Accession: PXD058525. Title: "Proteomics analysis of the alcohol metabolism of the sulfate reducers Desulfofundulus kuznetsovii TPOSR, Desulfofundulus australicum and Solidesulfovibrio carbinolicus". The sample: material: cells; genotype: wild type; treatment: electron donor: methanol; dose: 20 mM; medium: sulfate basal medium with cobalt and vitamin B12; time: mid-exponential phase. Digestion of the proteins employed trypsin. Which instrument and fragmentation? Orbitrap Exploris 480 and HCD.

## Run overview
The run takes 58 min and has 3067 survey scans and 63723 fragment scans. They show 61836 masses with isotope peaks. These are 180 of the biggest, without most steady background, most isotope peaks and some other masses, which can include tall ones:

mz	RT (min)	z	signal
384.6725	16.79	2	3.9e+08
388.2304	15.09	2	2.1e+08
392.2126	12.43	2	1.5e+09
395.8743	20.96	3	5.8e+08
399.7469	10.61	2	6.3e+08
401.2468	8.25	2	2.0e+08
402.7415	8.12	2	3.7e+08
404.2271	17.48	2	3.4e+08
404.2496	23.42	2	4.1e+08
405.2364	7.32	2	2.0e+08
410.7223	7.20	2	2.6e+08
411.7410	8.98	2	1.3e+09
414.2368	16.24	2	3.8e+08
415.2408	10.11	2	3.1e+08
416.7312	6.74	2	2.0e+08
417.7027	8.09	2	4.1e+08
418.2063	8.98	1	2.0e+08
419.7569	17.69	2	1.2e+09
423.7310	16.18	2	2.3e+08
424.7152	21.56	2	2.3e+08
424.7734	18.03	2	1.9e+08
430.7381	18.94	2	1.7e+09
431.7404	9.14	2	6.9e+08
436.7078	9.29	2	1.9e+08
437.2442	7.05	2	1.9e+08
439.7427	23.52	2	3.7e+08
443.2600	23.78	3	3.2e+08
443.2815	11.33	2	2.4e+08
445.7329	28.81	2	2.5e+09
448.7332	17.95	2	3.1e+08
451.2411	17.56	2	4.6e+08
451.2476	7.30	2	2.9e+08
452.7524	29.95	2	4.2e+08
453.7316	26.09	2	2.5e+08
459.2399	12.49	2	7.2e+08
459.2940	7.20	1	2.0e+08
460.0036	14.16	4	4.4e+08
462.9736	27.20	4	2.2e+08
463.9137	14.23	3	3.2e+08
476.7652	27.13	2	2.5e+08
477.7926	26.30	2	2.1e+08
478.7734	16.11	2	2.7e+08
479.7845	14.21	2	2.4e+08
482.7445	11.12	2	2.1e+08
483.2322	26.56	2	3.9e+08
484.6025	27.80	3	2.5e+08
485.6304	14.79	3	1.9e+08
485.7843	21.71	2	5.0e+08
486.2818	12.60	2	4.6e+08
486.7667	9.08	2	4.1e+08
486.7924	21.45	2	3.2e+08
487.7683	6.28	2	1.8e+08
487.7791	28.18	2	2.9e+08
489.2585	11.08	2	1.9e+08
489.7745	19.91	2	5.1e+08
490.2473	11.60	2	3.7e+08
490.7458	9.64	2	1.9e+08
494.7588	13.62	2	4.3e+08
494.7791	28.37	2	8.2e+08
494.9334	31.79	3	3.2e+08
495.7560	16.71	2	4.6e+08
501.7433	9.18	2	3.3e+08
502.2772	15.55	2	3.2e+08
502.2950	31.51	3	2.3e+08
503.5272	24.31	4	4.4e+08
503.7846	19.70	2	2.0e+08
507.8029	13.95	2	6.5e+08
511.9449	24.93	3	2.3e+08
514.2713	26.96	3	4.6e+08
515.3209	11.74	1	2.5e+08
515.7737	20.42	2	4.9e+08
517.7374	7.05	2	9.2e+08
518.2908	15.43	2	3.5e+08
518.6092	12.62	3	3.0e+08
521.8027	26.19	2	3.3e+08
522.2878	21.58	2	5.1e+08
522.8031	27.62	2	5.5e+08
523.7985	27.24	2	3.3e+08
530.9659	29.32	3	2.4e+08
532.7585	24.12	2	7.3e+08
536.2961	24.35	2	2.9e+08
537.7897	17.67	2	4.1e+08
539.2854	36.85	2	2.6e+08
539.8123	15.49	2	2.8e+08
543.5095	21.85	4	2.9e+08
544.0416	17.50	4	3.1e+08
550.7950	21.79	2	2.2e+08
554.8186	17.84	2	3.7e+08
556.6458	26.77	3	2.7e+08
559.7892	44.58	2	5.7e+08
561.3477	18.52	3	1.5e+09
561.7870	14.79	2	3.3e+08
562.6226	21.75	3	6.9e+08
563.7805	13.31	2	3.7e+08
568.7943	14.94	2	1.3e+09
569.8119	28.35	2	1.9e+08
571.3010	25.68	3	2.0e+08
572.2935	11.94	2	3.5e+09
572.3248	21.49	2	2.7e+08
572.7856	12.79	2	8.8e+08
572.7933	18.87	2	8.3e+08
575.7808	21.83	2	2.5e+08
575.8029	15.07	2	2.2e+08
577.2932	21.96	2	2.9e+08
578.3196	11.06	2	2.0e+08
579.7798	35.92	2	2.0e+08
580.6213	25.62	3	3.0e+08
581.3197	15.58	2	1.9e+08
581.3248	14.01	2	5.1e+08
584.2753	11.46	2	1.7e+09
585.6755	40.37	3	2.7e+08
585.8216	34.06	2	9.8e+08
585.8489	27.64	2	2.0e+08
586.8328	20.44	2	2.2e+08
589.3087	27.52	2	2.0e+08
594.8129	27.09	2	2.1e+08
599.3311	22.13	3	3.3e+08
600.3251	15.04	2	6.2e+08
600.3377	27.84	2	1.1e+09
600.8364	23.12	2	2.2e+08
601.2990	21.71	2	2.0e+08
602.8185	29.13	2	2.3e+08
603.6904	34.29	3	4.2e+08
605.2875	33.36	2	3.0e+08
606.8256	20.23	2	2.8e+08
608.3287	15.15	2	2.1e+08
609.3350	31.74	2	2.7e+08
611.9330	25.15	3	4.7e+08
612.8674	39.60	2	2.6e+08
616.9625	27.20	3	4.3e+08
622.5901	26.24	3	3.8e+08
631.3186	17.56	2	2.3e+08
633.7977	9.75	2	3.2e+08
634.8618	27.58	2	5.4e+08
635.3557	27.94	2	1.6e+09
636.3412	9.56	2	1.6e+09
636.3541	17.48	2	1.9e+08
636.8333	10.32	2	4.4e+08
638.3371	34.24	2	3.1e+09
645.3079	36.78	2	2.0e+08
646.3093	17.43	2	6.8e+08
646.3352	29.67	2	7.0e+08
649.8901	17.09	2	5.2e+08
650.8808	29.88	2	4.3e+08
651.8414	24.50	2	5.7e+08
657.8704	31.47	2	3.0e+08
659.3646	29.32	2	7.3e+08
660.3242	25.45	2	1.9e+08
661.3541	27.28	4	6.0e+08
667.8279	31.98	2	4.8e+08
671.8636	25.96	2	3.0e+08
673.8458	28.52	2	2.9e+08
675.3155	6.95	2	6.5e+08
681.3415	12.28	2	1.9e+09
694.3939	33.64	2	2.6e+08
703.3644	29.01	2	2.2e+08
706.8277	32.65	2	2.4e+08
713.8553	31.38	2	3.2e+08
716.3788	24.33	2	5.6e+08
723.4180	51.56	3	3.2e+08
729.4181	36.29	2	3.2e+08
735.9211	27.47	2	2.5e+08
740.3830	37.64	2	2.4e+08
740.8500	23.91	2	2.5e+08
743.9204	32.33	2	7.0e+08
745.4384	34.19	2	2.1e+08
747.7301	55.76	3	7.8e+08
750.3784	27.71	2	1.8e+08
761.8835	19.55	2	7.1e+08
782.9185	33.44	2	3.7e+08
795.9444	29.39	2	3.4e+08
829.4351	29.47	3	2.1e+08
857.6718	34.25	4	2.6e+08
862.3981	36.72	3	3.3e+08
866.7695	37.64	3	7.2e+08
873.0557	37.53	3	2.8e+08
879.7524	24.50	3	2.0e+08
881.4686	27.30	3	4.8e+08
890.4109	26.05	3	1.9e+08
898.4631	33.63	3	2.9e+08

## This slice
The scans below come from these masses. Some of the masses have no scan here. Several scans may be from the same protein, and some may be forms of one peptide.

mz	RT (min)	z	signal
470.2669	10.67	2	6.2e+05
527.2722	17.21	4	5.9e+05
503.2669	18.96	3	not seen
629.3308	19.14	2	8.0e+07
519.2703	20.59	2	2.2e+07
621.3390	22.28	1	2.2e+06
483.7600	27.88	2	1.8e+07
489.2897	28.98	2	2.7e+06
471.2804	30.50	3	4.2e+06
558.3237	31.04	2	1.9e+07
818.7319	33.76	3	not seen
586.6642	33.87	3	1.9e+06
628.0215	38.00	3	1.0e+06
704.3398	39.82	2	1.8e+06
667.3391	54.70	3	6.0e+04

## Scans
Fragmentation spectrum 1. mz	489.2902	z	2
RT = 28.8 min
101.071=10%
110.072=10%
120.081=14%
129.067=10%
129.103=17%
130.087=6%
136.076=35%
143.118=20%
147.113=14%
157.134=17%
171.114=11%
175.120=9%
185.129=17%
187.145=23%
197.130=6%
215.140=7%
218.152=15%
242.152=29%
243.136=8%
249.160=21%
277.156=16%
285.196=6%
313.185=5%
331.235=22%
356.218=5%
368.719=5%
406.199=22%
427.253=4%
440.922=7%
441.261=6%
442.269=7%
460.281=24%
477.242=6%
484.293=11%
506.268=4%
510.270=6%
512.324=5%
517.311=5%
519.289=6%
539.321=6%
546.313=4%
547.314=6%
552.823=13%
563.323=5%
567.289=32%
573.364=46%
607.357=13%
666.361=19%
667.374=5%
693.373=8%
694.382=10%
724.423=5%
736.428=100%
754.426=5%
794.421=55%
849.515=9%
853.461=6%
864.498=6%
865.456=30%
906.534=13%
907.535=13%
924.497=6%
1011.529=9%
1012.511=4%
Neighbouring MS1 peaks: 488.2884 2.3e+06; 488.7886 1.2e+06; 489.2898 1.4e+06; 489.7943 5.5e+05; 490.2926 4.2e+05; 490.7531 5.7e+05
Peak identities: 147.113 is y1 +K, 218.152 is y2 +A, 331.235 is y3 +L, 460.281 is y4 +E, 573.364 is y5 +L, 736.428 is y6 +Y, 368.719 is y6++, 849.515 is y7 +I, 906.534 is y8 +G, 129.067 is b2 +AG, 242.152 is b3 +I, 129.103 is y1-H2O, 130.087 is y1-NH3, 442.269 is y4-H2O, 101.071 is a2, 356.218 is int LEL, 406.199 is int YLE, 519.289 is int IYLE, 136.076 is imm Y, 907.535 is y8 isotope
Potential peptides:
1) AGIYLELAK | secure, 99%
From: Ancillary SecYEG translocon subunit/Cell division coordinator CpoB TPR domain-containing protein (C3Y92_12335, A0A4P6HLB0, Solidesulfovibrio carbinolicus)
Probably co-isolated: IAGAVGFSTR (2+), giving 175.120 is y1, 185.129 is b2, 510.270 is y4, 567.289 is y5, 666.361 is y6, 794.421 is y8, 865.456 is y9

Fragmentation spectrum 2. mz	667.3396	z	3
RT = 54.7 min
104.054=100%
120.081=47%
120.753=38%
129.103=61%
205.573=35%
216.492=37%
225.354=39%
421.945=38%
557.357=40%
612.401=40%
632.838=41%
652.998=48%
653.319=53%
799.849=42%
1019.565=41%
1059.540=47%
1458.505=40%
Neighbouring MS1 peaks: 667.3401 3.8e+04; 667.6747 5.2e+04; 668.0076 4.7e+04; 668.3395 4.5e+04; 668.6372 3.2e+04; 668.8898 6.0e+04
Peak identities: -
Potential peptides: no confident match

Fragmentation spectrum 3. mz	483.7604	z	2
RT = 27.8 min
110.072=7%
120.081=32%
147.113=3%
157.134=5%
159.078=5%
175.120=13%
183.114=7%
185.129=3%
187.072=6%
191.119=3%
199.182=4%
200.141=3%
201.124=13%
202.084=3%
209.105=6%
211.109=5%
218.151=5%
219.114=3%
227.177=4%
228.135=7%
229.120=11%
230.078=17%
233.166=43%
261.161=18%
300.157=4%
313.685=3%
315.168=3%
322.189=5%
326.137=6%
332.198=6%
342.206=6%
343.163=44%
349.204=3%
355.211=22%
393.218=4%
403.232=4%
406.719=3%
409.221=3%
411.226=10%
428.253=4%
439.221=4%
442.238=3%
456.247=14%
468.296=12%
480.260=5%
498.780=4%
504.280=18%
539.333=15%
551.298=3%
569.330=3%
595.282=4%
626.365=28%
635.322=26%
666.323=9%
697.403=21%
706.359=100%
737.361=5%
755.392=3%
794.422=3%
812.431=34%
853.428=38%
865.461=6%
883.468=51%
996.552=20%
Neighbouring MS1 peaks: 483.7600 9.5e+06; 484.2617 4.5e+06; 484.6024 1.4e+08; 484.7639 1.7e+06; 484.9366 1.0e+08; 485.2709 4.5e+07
Peak identities: 175.120 is y1 +R, 403.232 is y3 +ID, 504.280 is y4 +T, 635.322 is y5 +M, 706.359 is y6 +A, 853.428 is y7 +F, 261.161 is b2 +IF, 332.198 is b3 +A, 233.166 is a2, 120.081 is imm F
Potential peptides:
1) IFAMTIDR | secure, 99%
From: Ancillary SecYEG translocon subunit/Cell division coordinator CpoB TPR domain-containing protein (C3Y92_12335, A0A4P6HLB0, Solidesulfovibrio carbinolicus)
Probably co-isolated: INDLLADASALHAK (3+), giving 147.113 is y1, 218.151 is y2, 228.135 is b2, 343.163 is b3, 355.211 is y3, 456.247 is b4, 468.296 is y4, 539.333 is y5, 569.330 is b5, 626.365 is y6, 697.403 is y7, 812.431 is y8, 883.468 is y9, 996.552 is y10

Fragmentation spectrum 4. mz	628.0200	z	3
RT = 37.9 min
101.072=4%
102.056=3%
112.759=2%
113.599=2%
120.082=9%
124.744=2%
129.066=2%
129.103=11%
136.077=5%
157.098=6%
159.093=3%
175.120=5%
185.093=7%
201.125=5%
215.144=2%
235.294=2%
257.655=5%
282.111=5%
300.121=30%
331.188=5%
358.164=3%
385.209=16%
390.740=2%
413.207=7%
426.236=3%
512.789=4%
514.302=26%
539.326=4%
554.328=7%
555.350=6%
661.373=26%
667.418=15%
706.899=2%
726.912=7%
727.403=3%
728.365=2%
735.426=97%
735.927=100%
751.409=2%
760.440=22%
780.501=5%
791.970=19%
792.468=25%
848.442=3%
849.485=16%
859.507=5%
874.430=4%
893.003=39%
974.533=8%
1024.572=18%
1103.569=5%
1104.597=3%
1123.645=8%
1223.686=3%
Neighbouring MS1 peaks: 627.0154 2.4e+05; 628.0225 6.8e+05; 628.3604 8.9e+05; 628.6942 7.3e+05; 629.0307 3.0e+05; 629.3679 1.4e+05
Peak identities: 175.120 is y1 +R, 848.442 is y6, 735.426 is y12++, 791.970 is y13++ +I, 849.485 is y14++ +D, 893.003 is y15++ +S, 185.093 is b2 +PS, 300.121 is b3 +D, 413.207 is b4 +I, 726.912 is y12-NH3++, 282.111 is b3-H2O, 157.098 is a2, 385.209 is a4, 101.072 is imm Q, 136.077 is imm Y, 159.093 is imm W, 735.927 is y12++ isotope, 792.468 is y13++ isotope
Potential peptides:
1) PSDIPAALRLPVQYWR | probable, 90%
From: Ancillary SecYEG translocon subunit/Cell division coordinator CpoB TPR domain-containing protein (C3Y92_12335, A0A4P6HLB0, Solidesulfovibrio carbinolicus)

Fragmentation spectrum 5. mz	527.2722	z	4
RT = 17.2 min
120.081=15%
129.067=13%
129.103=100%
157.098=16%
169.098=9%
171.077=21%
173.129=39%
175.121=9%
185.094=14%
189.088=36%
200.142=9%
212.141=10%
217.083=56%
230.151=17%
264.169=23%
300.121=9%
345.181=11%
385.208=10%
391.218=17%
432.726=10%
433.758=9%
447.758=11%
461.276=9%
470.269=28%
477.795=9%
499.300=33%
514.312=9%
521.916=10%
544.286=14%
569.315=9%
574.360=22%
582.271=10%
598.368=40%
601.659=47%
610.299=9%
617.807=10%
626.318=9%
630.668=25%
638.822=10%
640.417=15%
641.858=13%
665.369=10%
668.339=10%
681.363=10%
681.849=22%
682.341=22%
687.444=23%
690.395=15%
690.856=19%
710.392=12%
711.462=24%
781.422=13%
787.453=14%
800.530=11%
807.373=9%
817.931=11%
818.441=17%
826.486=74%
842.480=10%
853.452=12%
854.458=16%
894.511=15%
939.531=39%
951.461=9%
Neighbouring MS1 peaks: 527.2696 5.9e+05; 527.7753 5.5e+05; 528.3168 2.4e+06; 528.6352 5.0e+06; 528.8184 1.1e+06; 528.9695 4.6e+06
Peak identities: 175.121 is y1 +R, 264.169 is y5++, 640.417 is y6 +I, 842.480 is y8 +SD, 939.531 is y9 +P, 470.269 is y9++, 641.858 is y13++, 710.392 is y14++ +H, 817.931 is y16++ +SQ, 853.452 is y17++ +A, 569.315 is y17+++, 601.659 is y18+++ +P, 630.668 is y19+++ +S, 217.083 is b2 +TD, 189.088 is a2, 300.121 is int DSP
Potential peptides:
1) TDSPASQHGSAKPSDIPAALR | secure, 99%
From: Ancillary SecYEG translocon subunit/Cell division coordinator CpoB TPR domain-containing protein (C3Y92_12335, A0A4P6HLB0, Solidesulfovibrio carbinolicus)

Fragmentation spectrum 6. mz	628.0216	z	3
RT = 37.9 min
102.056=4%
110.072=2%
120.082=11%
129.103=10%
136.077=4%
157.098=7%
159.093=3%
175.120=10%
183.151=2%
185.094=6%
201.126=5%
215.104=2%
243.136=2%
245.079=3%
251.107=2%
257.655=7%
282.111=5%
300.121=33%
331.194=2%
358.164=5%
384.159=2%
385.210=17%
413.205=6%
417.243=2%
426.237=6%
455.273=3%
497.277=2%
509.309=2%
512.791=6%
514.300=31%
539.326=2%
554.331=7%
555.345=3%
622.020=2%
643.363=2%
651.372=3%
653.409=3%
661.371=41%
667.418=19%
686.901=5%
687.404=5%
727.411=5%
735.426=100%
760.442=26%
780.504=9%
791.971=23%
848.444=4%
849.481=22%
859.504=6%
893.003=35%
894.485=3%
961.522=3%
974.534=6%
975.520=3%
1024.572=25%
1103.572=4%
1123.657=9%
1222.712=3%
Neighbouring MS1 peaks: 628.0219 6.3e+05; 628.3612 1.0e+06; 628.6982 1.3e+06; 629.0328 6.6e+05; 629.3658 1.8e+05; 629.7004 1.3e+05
The same precursor as scan 4 and at about the same time. Recurring here: scan 4's b3, b4, y1, y6, y12++, y13++, y14++ and y15++.
Peak identities: 175.120 is y1 +R, 848.444 is y6, 961.522 is y7 +L, 686.901 is y11++, 735.426 is y12++ +P, 791.971 is y13++ +I, 849.481 is y14++ +D, 893.003 is y15++ +S, 185.094 is b2 +PS, 300.121 is b3 +D, 413.205 is b4 +I, 282.111 is b3-H2O, 157.098 is a2, 385.210 is a4, 622.020 is precursor-H2O+++, 136.077 is imm Y, 159.093 is imm W, 687.404 is y11++ isotope
Potential peptides:
1) PSDIPAALRLPVQYWR | secure, 99%
From: Ancillary SecYEG translocon subunit/Cell division coordinator CpoB TPR domain-containing protein (C3Y92_12335, A0A4P6HLB0, Solidesulfovibrio carbinolicus)

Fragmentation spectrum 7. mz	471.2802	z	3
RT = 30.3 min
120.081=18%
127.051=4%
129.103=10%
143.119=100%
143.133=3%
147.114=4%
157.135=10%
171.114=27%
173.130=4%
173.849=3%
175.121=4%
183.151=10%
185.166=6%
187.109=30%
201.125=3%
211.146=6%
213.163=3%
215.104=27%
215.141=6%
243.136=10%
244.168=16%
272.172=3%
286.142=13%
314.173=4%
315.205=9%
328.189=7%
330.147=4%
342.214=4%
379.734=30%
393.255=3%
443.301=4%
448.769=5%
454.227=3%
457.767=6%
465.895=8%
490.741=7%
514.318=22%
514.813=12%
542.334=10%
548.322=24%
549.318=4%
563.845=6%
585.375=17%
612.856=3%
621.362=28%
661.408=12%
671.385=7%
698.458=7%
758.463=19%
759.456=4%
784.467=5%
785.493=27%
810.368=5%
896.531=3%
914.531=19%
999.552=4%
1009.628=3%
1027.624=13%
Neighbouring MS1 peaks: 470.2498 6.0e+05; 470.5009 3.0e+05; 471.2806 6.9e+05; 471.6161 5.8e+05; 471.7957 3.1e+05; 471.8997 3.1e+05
Peak identities: 147.114 is y1 +K, 244.168 is y2 +P, 315.205 is y3 +A, 443.301 is y4 +K, 585.375 is y6 +AA, 698.458 is y7 +L, 785.493 is y8 +S, 393.255 is y8++, 914.531 is y9 +E, 457.767 is y9++, 1027.624 is y10 +L, 514.318 is y10++, 563.845 is y11++ +V, 621.362 is y12++ +D, 171.114 is b2 +AV, 286.142 is b3 +D, 549.318 is b11++, 129.103 is y1-H2O, 896.531 is y9-H2O, 448.769 is y9-H2O++, 612.856 is y12-NH3++, 143.119 is a2, 173.130 is int SL-CO, 185.166 is int VL-CO, 187.109 is int VD-CO, 201.125 is int SL, 213.163 is int VL, 215.104 is int VD, 215.141 is int LE-CO, 243.136 is int LE, 314.173 is int VDV, 328.189 is int DVL, 342.214 is int AAKA
Potential peptides:
1) AVDVLESLAAKAPK | secure, 99%
From: Ancillary SecYEG translocon subunit/Cell division coordinator CpoB TPR domain-containing protein (C3Y92_12335, A0A4P6HLB0, Solidesulfovibrio carbinolicus)

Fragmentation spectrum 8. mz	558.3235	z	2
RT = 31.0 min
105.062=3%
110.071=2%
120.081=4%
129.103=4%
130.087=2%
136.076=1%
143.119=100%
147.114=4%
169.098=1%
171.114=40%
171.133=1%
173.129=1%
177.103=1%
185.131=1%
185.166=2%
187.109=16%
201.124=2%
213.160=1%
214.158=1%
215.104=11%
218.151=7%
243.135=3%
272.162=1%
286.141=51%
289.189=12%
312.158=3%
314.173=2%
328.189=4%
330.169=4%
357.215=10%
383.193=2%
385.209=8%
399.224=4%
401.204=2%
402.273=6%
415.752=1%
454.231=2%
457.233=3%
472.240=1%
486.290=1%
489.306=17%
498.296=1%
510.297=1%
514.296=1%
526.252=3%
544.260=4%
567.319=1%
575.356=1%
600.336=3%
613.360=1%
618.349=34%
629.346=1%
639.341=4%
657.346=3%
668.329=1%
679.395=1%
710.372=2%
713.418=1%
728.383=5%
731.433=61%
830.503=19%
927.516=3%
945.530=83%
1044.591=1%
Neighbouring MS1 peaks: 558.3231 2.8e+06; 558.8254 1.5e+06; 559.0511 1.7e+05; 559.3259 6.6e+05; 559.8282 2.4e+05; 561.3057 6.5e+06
Against scan 7, this peptide measures about 296.19 Da lighter. Recurring here: scan 7's b2, b3 and y1. Shifted by that mass: scan 7's y6 to 289.189 (y3 here), y7 to 402.273 (y4 here), y8 to 489.306 (y5 here), y9 to 618.349 (y6 here), y10 to 731.433 (y7 here).
Peak identities: 147.114 is y1 +K, 218.151 is y2 +A, 289.189 is y3 +A, 402.273 is y4 +L, 489.306 is y5 +S, 618.349 is y6 +E, 731.433 is y7 +L, 830.503 is y8 +V, 415.752 is y8++, 945.530 is y9 +D, 1044.591 is y10 +V, 171.114 is b2 +AV, 286.141 is b3 +D, 385.209 is b4 +V, 498.296 is b5 +L, 129.103 is y1-H2O, 130.087 is y1-NH3, 201.124 is y2-NH3, 272.162 is y3-NH3, 600.336 is y6-H2O, 713.418 is y7-H2O, 357.215 is y7-H2O++, 927.516 is y9-H2O, 143.119 is a2, 185.131 is int LA, 185.166 is int VL-CO, 187.109 is int VD-CO, 213.160 is int VL, 215.104 is int VD, 243.135 is int LE, 312.158 is int LES-H2O, 314.173 is int VDV, 328.189 is int DVL, 330.169 is int LES, 401.204 is int ESLA, 457.233 is int DVLE
Potential peptides:
1) AVDVLESLAAK | secure, 99%
From: Ancillary SecYEG translocon subunit/Cell division coordinator CpoB TPR domain-containing protein (C3Y92_12335, A0A4P6HLB0, Solidesulfovibrio carbinolicus)

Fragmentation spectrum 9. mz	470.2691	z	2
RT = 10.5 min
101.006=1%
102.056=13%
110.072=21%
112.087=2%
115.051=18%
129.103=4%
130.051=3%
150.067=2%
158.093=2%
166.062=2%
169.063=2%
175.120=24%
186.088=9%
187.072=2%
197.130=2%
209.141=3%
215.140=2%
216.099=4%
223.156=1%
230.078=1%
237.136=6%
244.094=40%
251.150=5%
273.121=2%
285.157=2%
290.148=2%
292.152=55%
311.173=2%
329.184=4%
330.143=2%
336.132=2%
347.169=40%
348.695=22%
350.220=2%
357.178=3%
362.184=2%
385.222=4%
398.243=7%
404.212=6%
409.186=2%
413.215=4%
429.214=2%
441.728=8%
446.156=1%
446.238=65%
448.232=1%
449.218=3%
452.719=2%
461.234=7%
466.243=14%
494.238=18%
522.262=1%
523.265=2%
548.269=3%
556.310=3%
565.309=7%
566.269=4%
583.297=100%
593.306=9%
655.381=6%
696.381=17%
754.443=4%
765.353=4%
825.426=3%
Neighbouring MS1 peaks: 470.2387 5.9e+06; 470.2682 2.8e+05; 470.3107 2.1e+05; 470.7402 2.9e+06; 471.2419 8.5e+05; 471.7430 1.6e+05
Peak identities: 398.243 is y4, 556.310 is y6 +AS, 655.381 is y7 +V, 754.443 is y8 +V, 186.088 is b2 +GQ, 285.157 is b3 +V, 129.103 is y1-H2O, 169.063 is b2-NH3, 158.093 is a2
Potential peptides:
1) GQVVASPPGK | outside chance, 35%
From: Transglycosylase (C3Y92_01865, A0A4P6HI65, Solidesulfovibrio carbinolicus), if the peptide is right
Probably co-isolated: GGEIHVGDR (2+), giving 115.051 is b2, 175.120 is y1, 244.094 is b3, 290.148 is y2, 347.169 is y3, 357.178 is b4, 446.238 is y4, 494.238 is b5, 583.297 is y5, 593.306 is b6, 696.381 is y6, 765.353 is b8, 825.426 is y7

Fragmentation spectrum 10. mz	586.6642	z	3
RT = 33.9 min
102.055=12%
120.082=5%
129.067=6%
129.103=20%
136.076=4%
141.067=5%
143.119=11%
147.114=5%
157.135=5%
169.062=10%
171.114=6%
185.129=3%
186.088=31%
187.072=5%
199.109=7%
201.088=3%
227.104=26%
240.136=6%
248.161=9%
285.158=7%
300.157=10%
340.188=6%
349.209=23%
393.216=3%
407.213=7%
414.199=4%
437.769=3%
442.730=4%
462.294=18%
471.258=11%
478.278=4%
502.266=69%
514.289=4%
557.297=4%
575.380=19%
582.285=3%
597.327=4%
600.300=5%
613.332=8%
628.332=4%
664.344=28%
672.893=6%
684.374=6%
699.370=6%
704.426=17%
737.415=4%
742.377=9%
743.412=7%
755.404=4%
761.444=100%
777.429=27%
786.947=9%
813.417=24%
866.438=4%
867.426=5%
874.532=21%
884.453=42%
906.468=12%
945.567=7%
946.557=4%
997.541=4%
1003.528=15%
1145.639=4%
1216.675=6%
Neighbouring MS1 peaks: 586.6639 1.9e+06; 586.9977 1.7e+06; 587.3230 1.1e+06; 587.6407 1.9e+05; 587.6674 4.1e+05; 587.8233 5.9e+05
Peak identities: 147.114 is y1 +K, 248.161 is y2 +T, 349.209 is y3 +T, 462.294 is y4 +I, 575.380 is y5 +I, 704.426 is y6 +E, 761.444 is y7 +G, 874.532 is y8 +L, 437.769 is y8++, 945.567 is y9 +A, 1145.639 is y11 +EA, 1216.675 is y12 +A, 672.893 is y13++ +K, 737.415 is y14++ +E, 786.947 is y15++ +V, 186.088 is b2 +GQ, 285.158 is b3 +V, 414.199 is b4 +E, 613.332 is b6 +KA, 742.377 is b7 +E, 813.417 is b8 +A, 407.213 is b8++, 884.453 is b9 +A, 442.730 is b9++, 997.541 is b10 +L, 129.103 is y1-H2O, 169.062 is b2-NH3, 866.438 is b9-H2O, 867.426 is b9-NH3, 157.135 is int AL-CO, 185.129 is int AL, 187.072 is int GE, 201.088 is int AE, 300.157 is int LGE, 102.055 is imm E
Potential peptides:
1) GQVEKAEAALGEIITTK | secure, 99%
From: Ancillary SecYEG translocon subunit/Cell division coordinator CpoB TPR domain-containing protein (C3Y92_12335, A0A4P6HLB0, Solidesulfovibrio carbinolicus)
Probably co-isolated: GIPEIGEFVGR (2+), giving 171.114 is b2, 478.278 is y4, 664.344 is y6, 777.429 is y7, 906.468 is y8, 1003.528 is y9

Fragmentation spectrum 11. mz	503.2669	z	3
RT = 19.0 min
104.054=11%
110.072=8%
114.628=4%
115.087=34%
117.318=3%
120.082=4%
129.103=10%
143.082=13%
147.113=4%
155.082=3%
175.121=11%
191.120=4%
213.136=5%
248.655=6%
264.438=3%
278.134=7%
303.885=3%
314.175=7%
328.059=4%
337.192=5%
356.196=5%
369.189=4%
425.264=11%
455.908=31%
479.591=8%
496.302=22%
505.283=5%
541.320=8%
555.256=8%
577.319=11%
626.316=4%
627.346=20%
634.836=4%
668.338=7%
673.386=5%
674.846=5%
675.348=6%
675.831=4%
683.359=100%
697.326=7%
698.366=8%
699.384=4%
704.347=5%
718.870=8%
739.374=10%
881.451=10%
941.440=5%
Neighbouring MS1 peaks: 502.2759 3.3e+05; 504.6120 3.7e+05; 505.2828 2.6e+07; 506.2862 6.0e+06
Peak identities: 175.121 is y1 +R, 425.264 is y3 +HI, 213.136 is y3++, 496.302 is y4 +A, 248.655 is y4++, 627.346 is y5 +M, 314.175 is y5++, 577.319 is y10++, 634.836 is y11++ +D, 683.359 is y12++ +P, 455.908 is y12+++, 718.870 is y13++ +A, 479.591 is y13+++, 143.082 is b2 +AA, 697.326 is b7, 881.451 is b9 +LA, 626.316 is y11-NH3++, 674.846 is y12-NH3++, 115.087 is a2, 369.189 is int PDR, 555.256 is int PDRAD, 668.338 is int PDRADL, 104.054 is imm M, 110.072 is imm H, 675.348 is y12-NH3++ isotope
Potential peptides:
1) AAPDRADLAMAHIR | secure, 99%
From: Transglycosylase (C3Y92_01865, A0A4P6HI65, Solidesulfovibrio carbinolicus)

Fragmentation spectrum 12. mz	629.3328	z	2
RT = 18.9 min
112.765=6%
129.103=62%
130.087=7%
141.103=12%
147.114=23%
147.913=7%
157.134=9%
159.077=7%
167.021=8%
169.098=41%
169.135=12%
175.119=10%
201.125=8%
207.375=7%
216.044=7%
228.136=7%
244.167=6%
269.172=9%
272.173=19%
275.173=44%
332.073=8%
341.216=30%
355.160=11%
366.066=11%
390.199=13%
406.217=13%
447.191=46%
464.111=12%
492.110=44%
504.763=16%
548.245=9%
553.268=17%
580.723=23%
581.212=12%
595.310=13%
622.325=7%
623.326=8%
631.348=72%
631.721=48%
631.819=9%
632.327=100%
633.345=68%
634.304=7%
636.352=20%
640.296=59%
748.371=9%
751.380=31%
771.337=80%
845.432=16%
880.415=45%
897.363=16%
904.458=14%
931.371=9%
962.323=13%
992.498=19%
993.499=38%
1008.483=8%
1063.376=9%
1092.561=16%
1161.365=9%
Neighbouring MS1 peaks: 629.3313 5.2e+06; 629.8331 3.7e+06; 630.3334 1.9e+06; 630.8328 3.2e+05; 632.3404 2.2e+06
Peak identities: -
Potential peptides: no reliable match

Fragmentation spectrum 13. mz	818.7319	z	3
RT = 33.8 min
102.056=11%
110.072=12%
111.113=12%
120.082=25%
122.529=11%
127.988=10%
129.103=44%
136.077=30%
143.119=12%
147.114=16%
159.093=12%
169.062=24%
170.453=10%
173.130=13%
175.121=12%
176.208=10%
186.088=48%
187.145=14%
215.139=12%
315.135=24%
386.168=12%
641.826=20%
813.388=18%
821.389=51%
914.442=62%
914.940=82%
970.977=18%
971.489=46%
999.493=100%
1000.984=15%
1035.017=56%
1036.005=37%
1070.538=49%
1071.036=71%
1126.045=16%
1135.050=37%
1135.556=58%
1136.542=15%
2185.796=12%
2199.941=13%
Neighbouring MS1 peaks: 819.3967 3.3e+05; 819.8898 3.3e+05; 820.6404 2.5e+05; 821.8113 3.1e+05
Peak identities: 175.121 is y1 +R, 641.826 is y12++, 821.389 is y15++ +MEV, 914.442 is y16++ +W, 970.977 is y17++ +L, 999.493 is y18++ +G, 1035.017 is y19++ +A, 1070.538 is y20++ +A, 1135.050 is y21++ +E, 186.088 is b2 +GQ, 315.135 is b3 +E, 386.168 is b4 +A, 813.388 is b8, 1126.045 is y21-H2O++, 169.062 is b2-NH3, 102.056 is imm E, 136.077 is imm Y, 159.093 is imm W, 914.940 is y16++ isotope, 1071.036 is y20++ isotope, 1135.556 is y21++ isotope
Potential peptides:
1) GQEAAGLWMEVAAGRPNTYYGGR | probable, 90%
From: Transglycosylase (C3Y92_01865, A0A4P6HI65, Solidesulfovibrio carbinolicus)

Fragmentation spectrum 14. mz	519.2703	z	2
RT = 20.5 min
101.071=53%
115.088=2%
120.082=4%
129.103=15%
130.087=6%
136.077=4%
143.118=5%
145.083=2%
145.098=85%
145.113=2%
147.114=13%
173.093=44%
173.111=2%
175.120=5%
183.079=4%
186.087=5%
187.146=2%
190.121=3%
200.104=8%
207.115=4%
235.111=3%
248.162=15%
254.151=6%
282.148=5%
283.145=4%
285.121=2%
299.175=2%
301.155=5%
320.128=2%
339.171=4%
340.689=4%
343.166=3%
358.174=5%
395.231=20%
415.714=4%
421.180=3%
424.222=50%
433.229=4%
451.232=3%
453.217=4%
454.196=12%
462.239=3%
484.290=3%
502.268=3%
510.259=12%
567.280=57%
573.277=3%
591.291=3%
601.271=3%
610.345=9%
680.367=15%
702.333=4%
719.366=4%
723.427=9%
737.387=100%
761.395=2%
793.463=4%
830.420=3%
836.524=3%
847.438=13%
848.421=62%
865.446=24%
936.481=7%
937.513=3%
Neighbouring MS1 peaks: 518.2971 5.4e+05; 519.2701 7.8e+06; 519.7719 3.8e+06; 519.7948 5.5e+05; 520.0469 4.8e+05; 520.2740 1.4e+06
Peak identities: 147.114 is y1 +K, 248.162 is y2 +T, 395.231 is y3 +F, 510.259 is y4 +D, 567.280 is y5 +G, 680.367 is y6 +L, 340.689 is y6++, 737.387 is y7 +G, 865.446 is y8 +Q, 433.229 is y8++, 936.481 is y9 +A, 173.093 is b2 +TA, 301.155 is b3 +Q, 358.174 is b4 +G, 129.103 is y1-H2O, 130.087 is y1-NH3, 847.438 is y8-H2O, 848.421 is y8-NH3, 424.222 is y8-H2O++, 283.145 is b3-H2O, 145.098 is a2, 186.087 is int QG, 200.104 is int AQ, 299.175 is int QGL, 320.128 is int GDF, 343.166 is int GLGD, 101.071 is imm Q, 120.082 is imm F
Potential peptides:
1) TAQGLGDFTK | secure, 99%
From: Ancillary SecYEG translocon subunit/Cell division coordinator CpoB TPR domain-containing protein (C3Y92_12335, A0A4P6HLB0, Solidesulfovibrio carbinolicus)

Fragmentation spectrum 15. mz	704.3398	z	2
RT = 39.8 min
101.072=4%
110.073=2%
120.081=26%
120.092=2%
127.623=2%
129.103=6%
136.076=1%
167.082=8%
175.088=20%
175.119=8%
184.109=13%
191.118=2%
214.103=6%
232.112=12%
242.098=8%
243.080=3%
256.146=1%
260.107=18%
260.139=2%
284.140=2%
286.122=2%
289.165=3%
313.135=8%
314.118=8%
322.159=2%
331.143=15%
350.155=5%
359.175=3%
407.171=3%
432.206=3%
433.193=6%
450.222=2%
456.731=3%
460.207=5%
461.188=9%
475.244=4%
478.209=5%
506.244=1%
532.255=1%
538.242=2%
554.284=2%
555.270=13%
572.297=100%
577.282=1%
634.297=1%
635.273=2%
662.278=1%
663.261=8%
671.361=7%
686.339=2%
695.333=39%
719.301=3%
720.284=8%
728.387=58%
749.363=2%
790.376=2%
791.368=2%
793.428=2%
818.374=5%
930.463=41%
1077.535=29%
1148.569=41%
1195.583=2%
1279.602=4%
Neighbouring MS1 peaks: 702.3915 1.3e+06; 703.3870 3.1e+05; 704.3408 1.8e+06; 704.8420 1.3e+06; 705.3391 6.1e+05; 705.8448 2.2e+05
Peak identities: 175.119 is y1 +R, 289.165 is y2 +N, 475.244 is y3 +W, 572.297 is y4 +P, 671.361 is y5 +V, 728.387 is y6 +G, 1077.535 is y8 +YW, 1148.569 is y9 +A, 1279.602 is y10 +M, 260.107 is b2 +QM, 331.143 is b3 +A, 554.284 is y4-H2O, 555.270 is y4-NH3, 242.098 is b2-H2O, 243.080 is b2-NH3, 313.135 is b3-H2O, 314.118 is b3-NH3, 662.278 is b5-H2O, 663.261 is b5-NH3, 719.301 is b6-H2O, 720.284 is b6-NH3, 818.374 is b7-H2O, 101.072 is a1, 232.112 is a2, 695.333 is precursor-H2O++, 256.146 is int PW-CO, 284.140 is int PW, 407.171 is int YWG, 478.209 is int AYWG, 506.244 is int YWGV, 136.076 is imm Y
Potential peptides:
1) QMAYWGVPWNR | secure, 99%
From: succinate dehydrogenase (SAMN02745218_02148, A0A1M5BBG8, Desulfofundulus australicus)

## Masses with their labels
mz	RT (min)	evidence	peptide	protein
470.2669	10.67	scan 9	GQVVASPPGK (only a guess)	Transglycosylase (A0A4P6HI65), if the peptide is right
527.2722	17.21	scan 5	TDSPASQHGSAKPSDIPAALR	Ancillary SecYEG translocon subunit/Cell division coordinator CpoB TPR domain-containing protein (A0A4P6HLB0)
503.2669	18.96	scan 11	AAPDRADLAMAHIR	Transglycosylase (A0A4P6HI65)
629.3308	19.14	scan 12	unknown	-
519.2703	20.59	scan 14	TAQGLGDFTK	Ancillary SecYEG translocon subunit/Cell division coordinator CpoB TPR domain-containing protein (A0A4P6HLB0)
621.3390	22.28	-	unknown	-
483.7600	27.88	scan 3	IFAMTIDR	Ancillary SecYEG translocon subunit/Cell division coordinator CpoB TPR domain-containing protein (A0A4P6HLB0)
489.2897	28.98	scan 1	AGIYLELAK	Ancillary SecYEG translocon subunit/Cell division coordinator CpoB TPR domain-containing protein (A0A4P6HLB0)
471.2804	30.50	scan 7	AVDVLESLAAKAPK	Ancillary SecYEG translocon subunit/Cell division coordinator CpoB TPR domain-containing protein (A0A4P6HLB0)
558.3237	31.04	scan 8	AVDVLESLAAK	Ancillary SecYEG translocon subunit/Cell division coordinator CpoB TPR domain-containing protein (A0A4P6HLB0)
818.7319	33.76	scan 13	GQEAAGLWMEVAAGRPNTYYGGR	Transglycosylase (A0A4P6HI65)
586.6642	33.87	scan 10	GQVEKAEAALGEIITTK	Ancillary SecYEG translocon subunit/Cell division coordinator CpoB TPR domain-containing protein (A0A4P6HLB0)
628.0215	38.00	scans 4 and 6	PSDIPAALRLPVQYWR	Ancillary SecYEG translocon subunit/Cell division coordinator CpoB TPR domain-containing protein (A0A4P6HLB0)
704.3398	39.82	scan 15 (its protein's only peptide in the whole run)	QMAYWGVPWNR	succinate dehydrogenase (A0A1M5BBG8) (rests on one peptide)
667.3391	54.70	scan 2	unknown	-

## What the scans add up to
- Scans 1, 3, 4, 5, 6, 7, 8, 10 and 14: 8 peptides of Ancillary SecYEG translocon subunit/Cell division coordinator CpoB TPR domain-containing protein (C3Y92_12335, A0A4P6HLB0, Solidesulfovibrio carbinolicus). These scans cover residues 2-29, 54-70, 92-110 and 147-168 of its 221 residues.
- Scans 11 and 13: 2 peptides of Transglycosylase (C3Y92_01865, A0A4P6HI65, Solidesulfovibrio carbinolicus). These scans cover residues 462-484 and 550-563 of its 755 residues. Scan 9 may belong here too.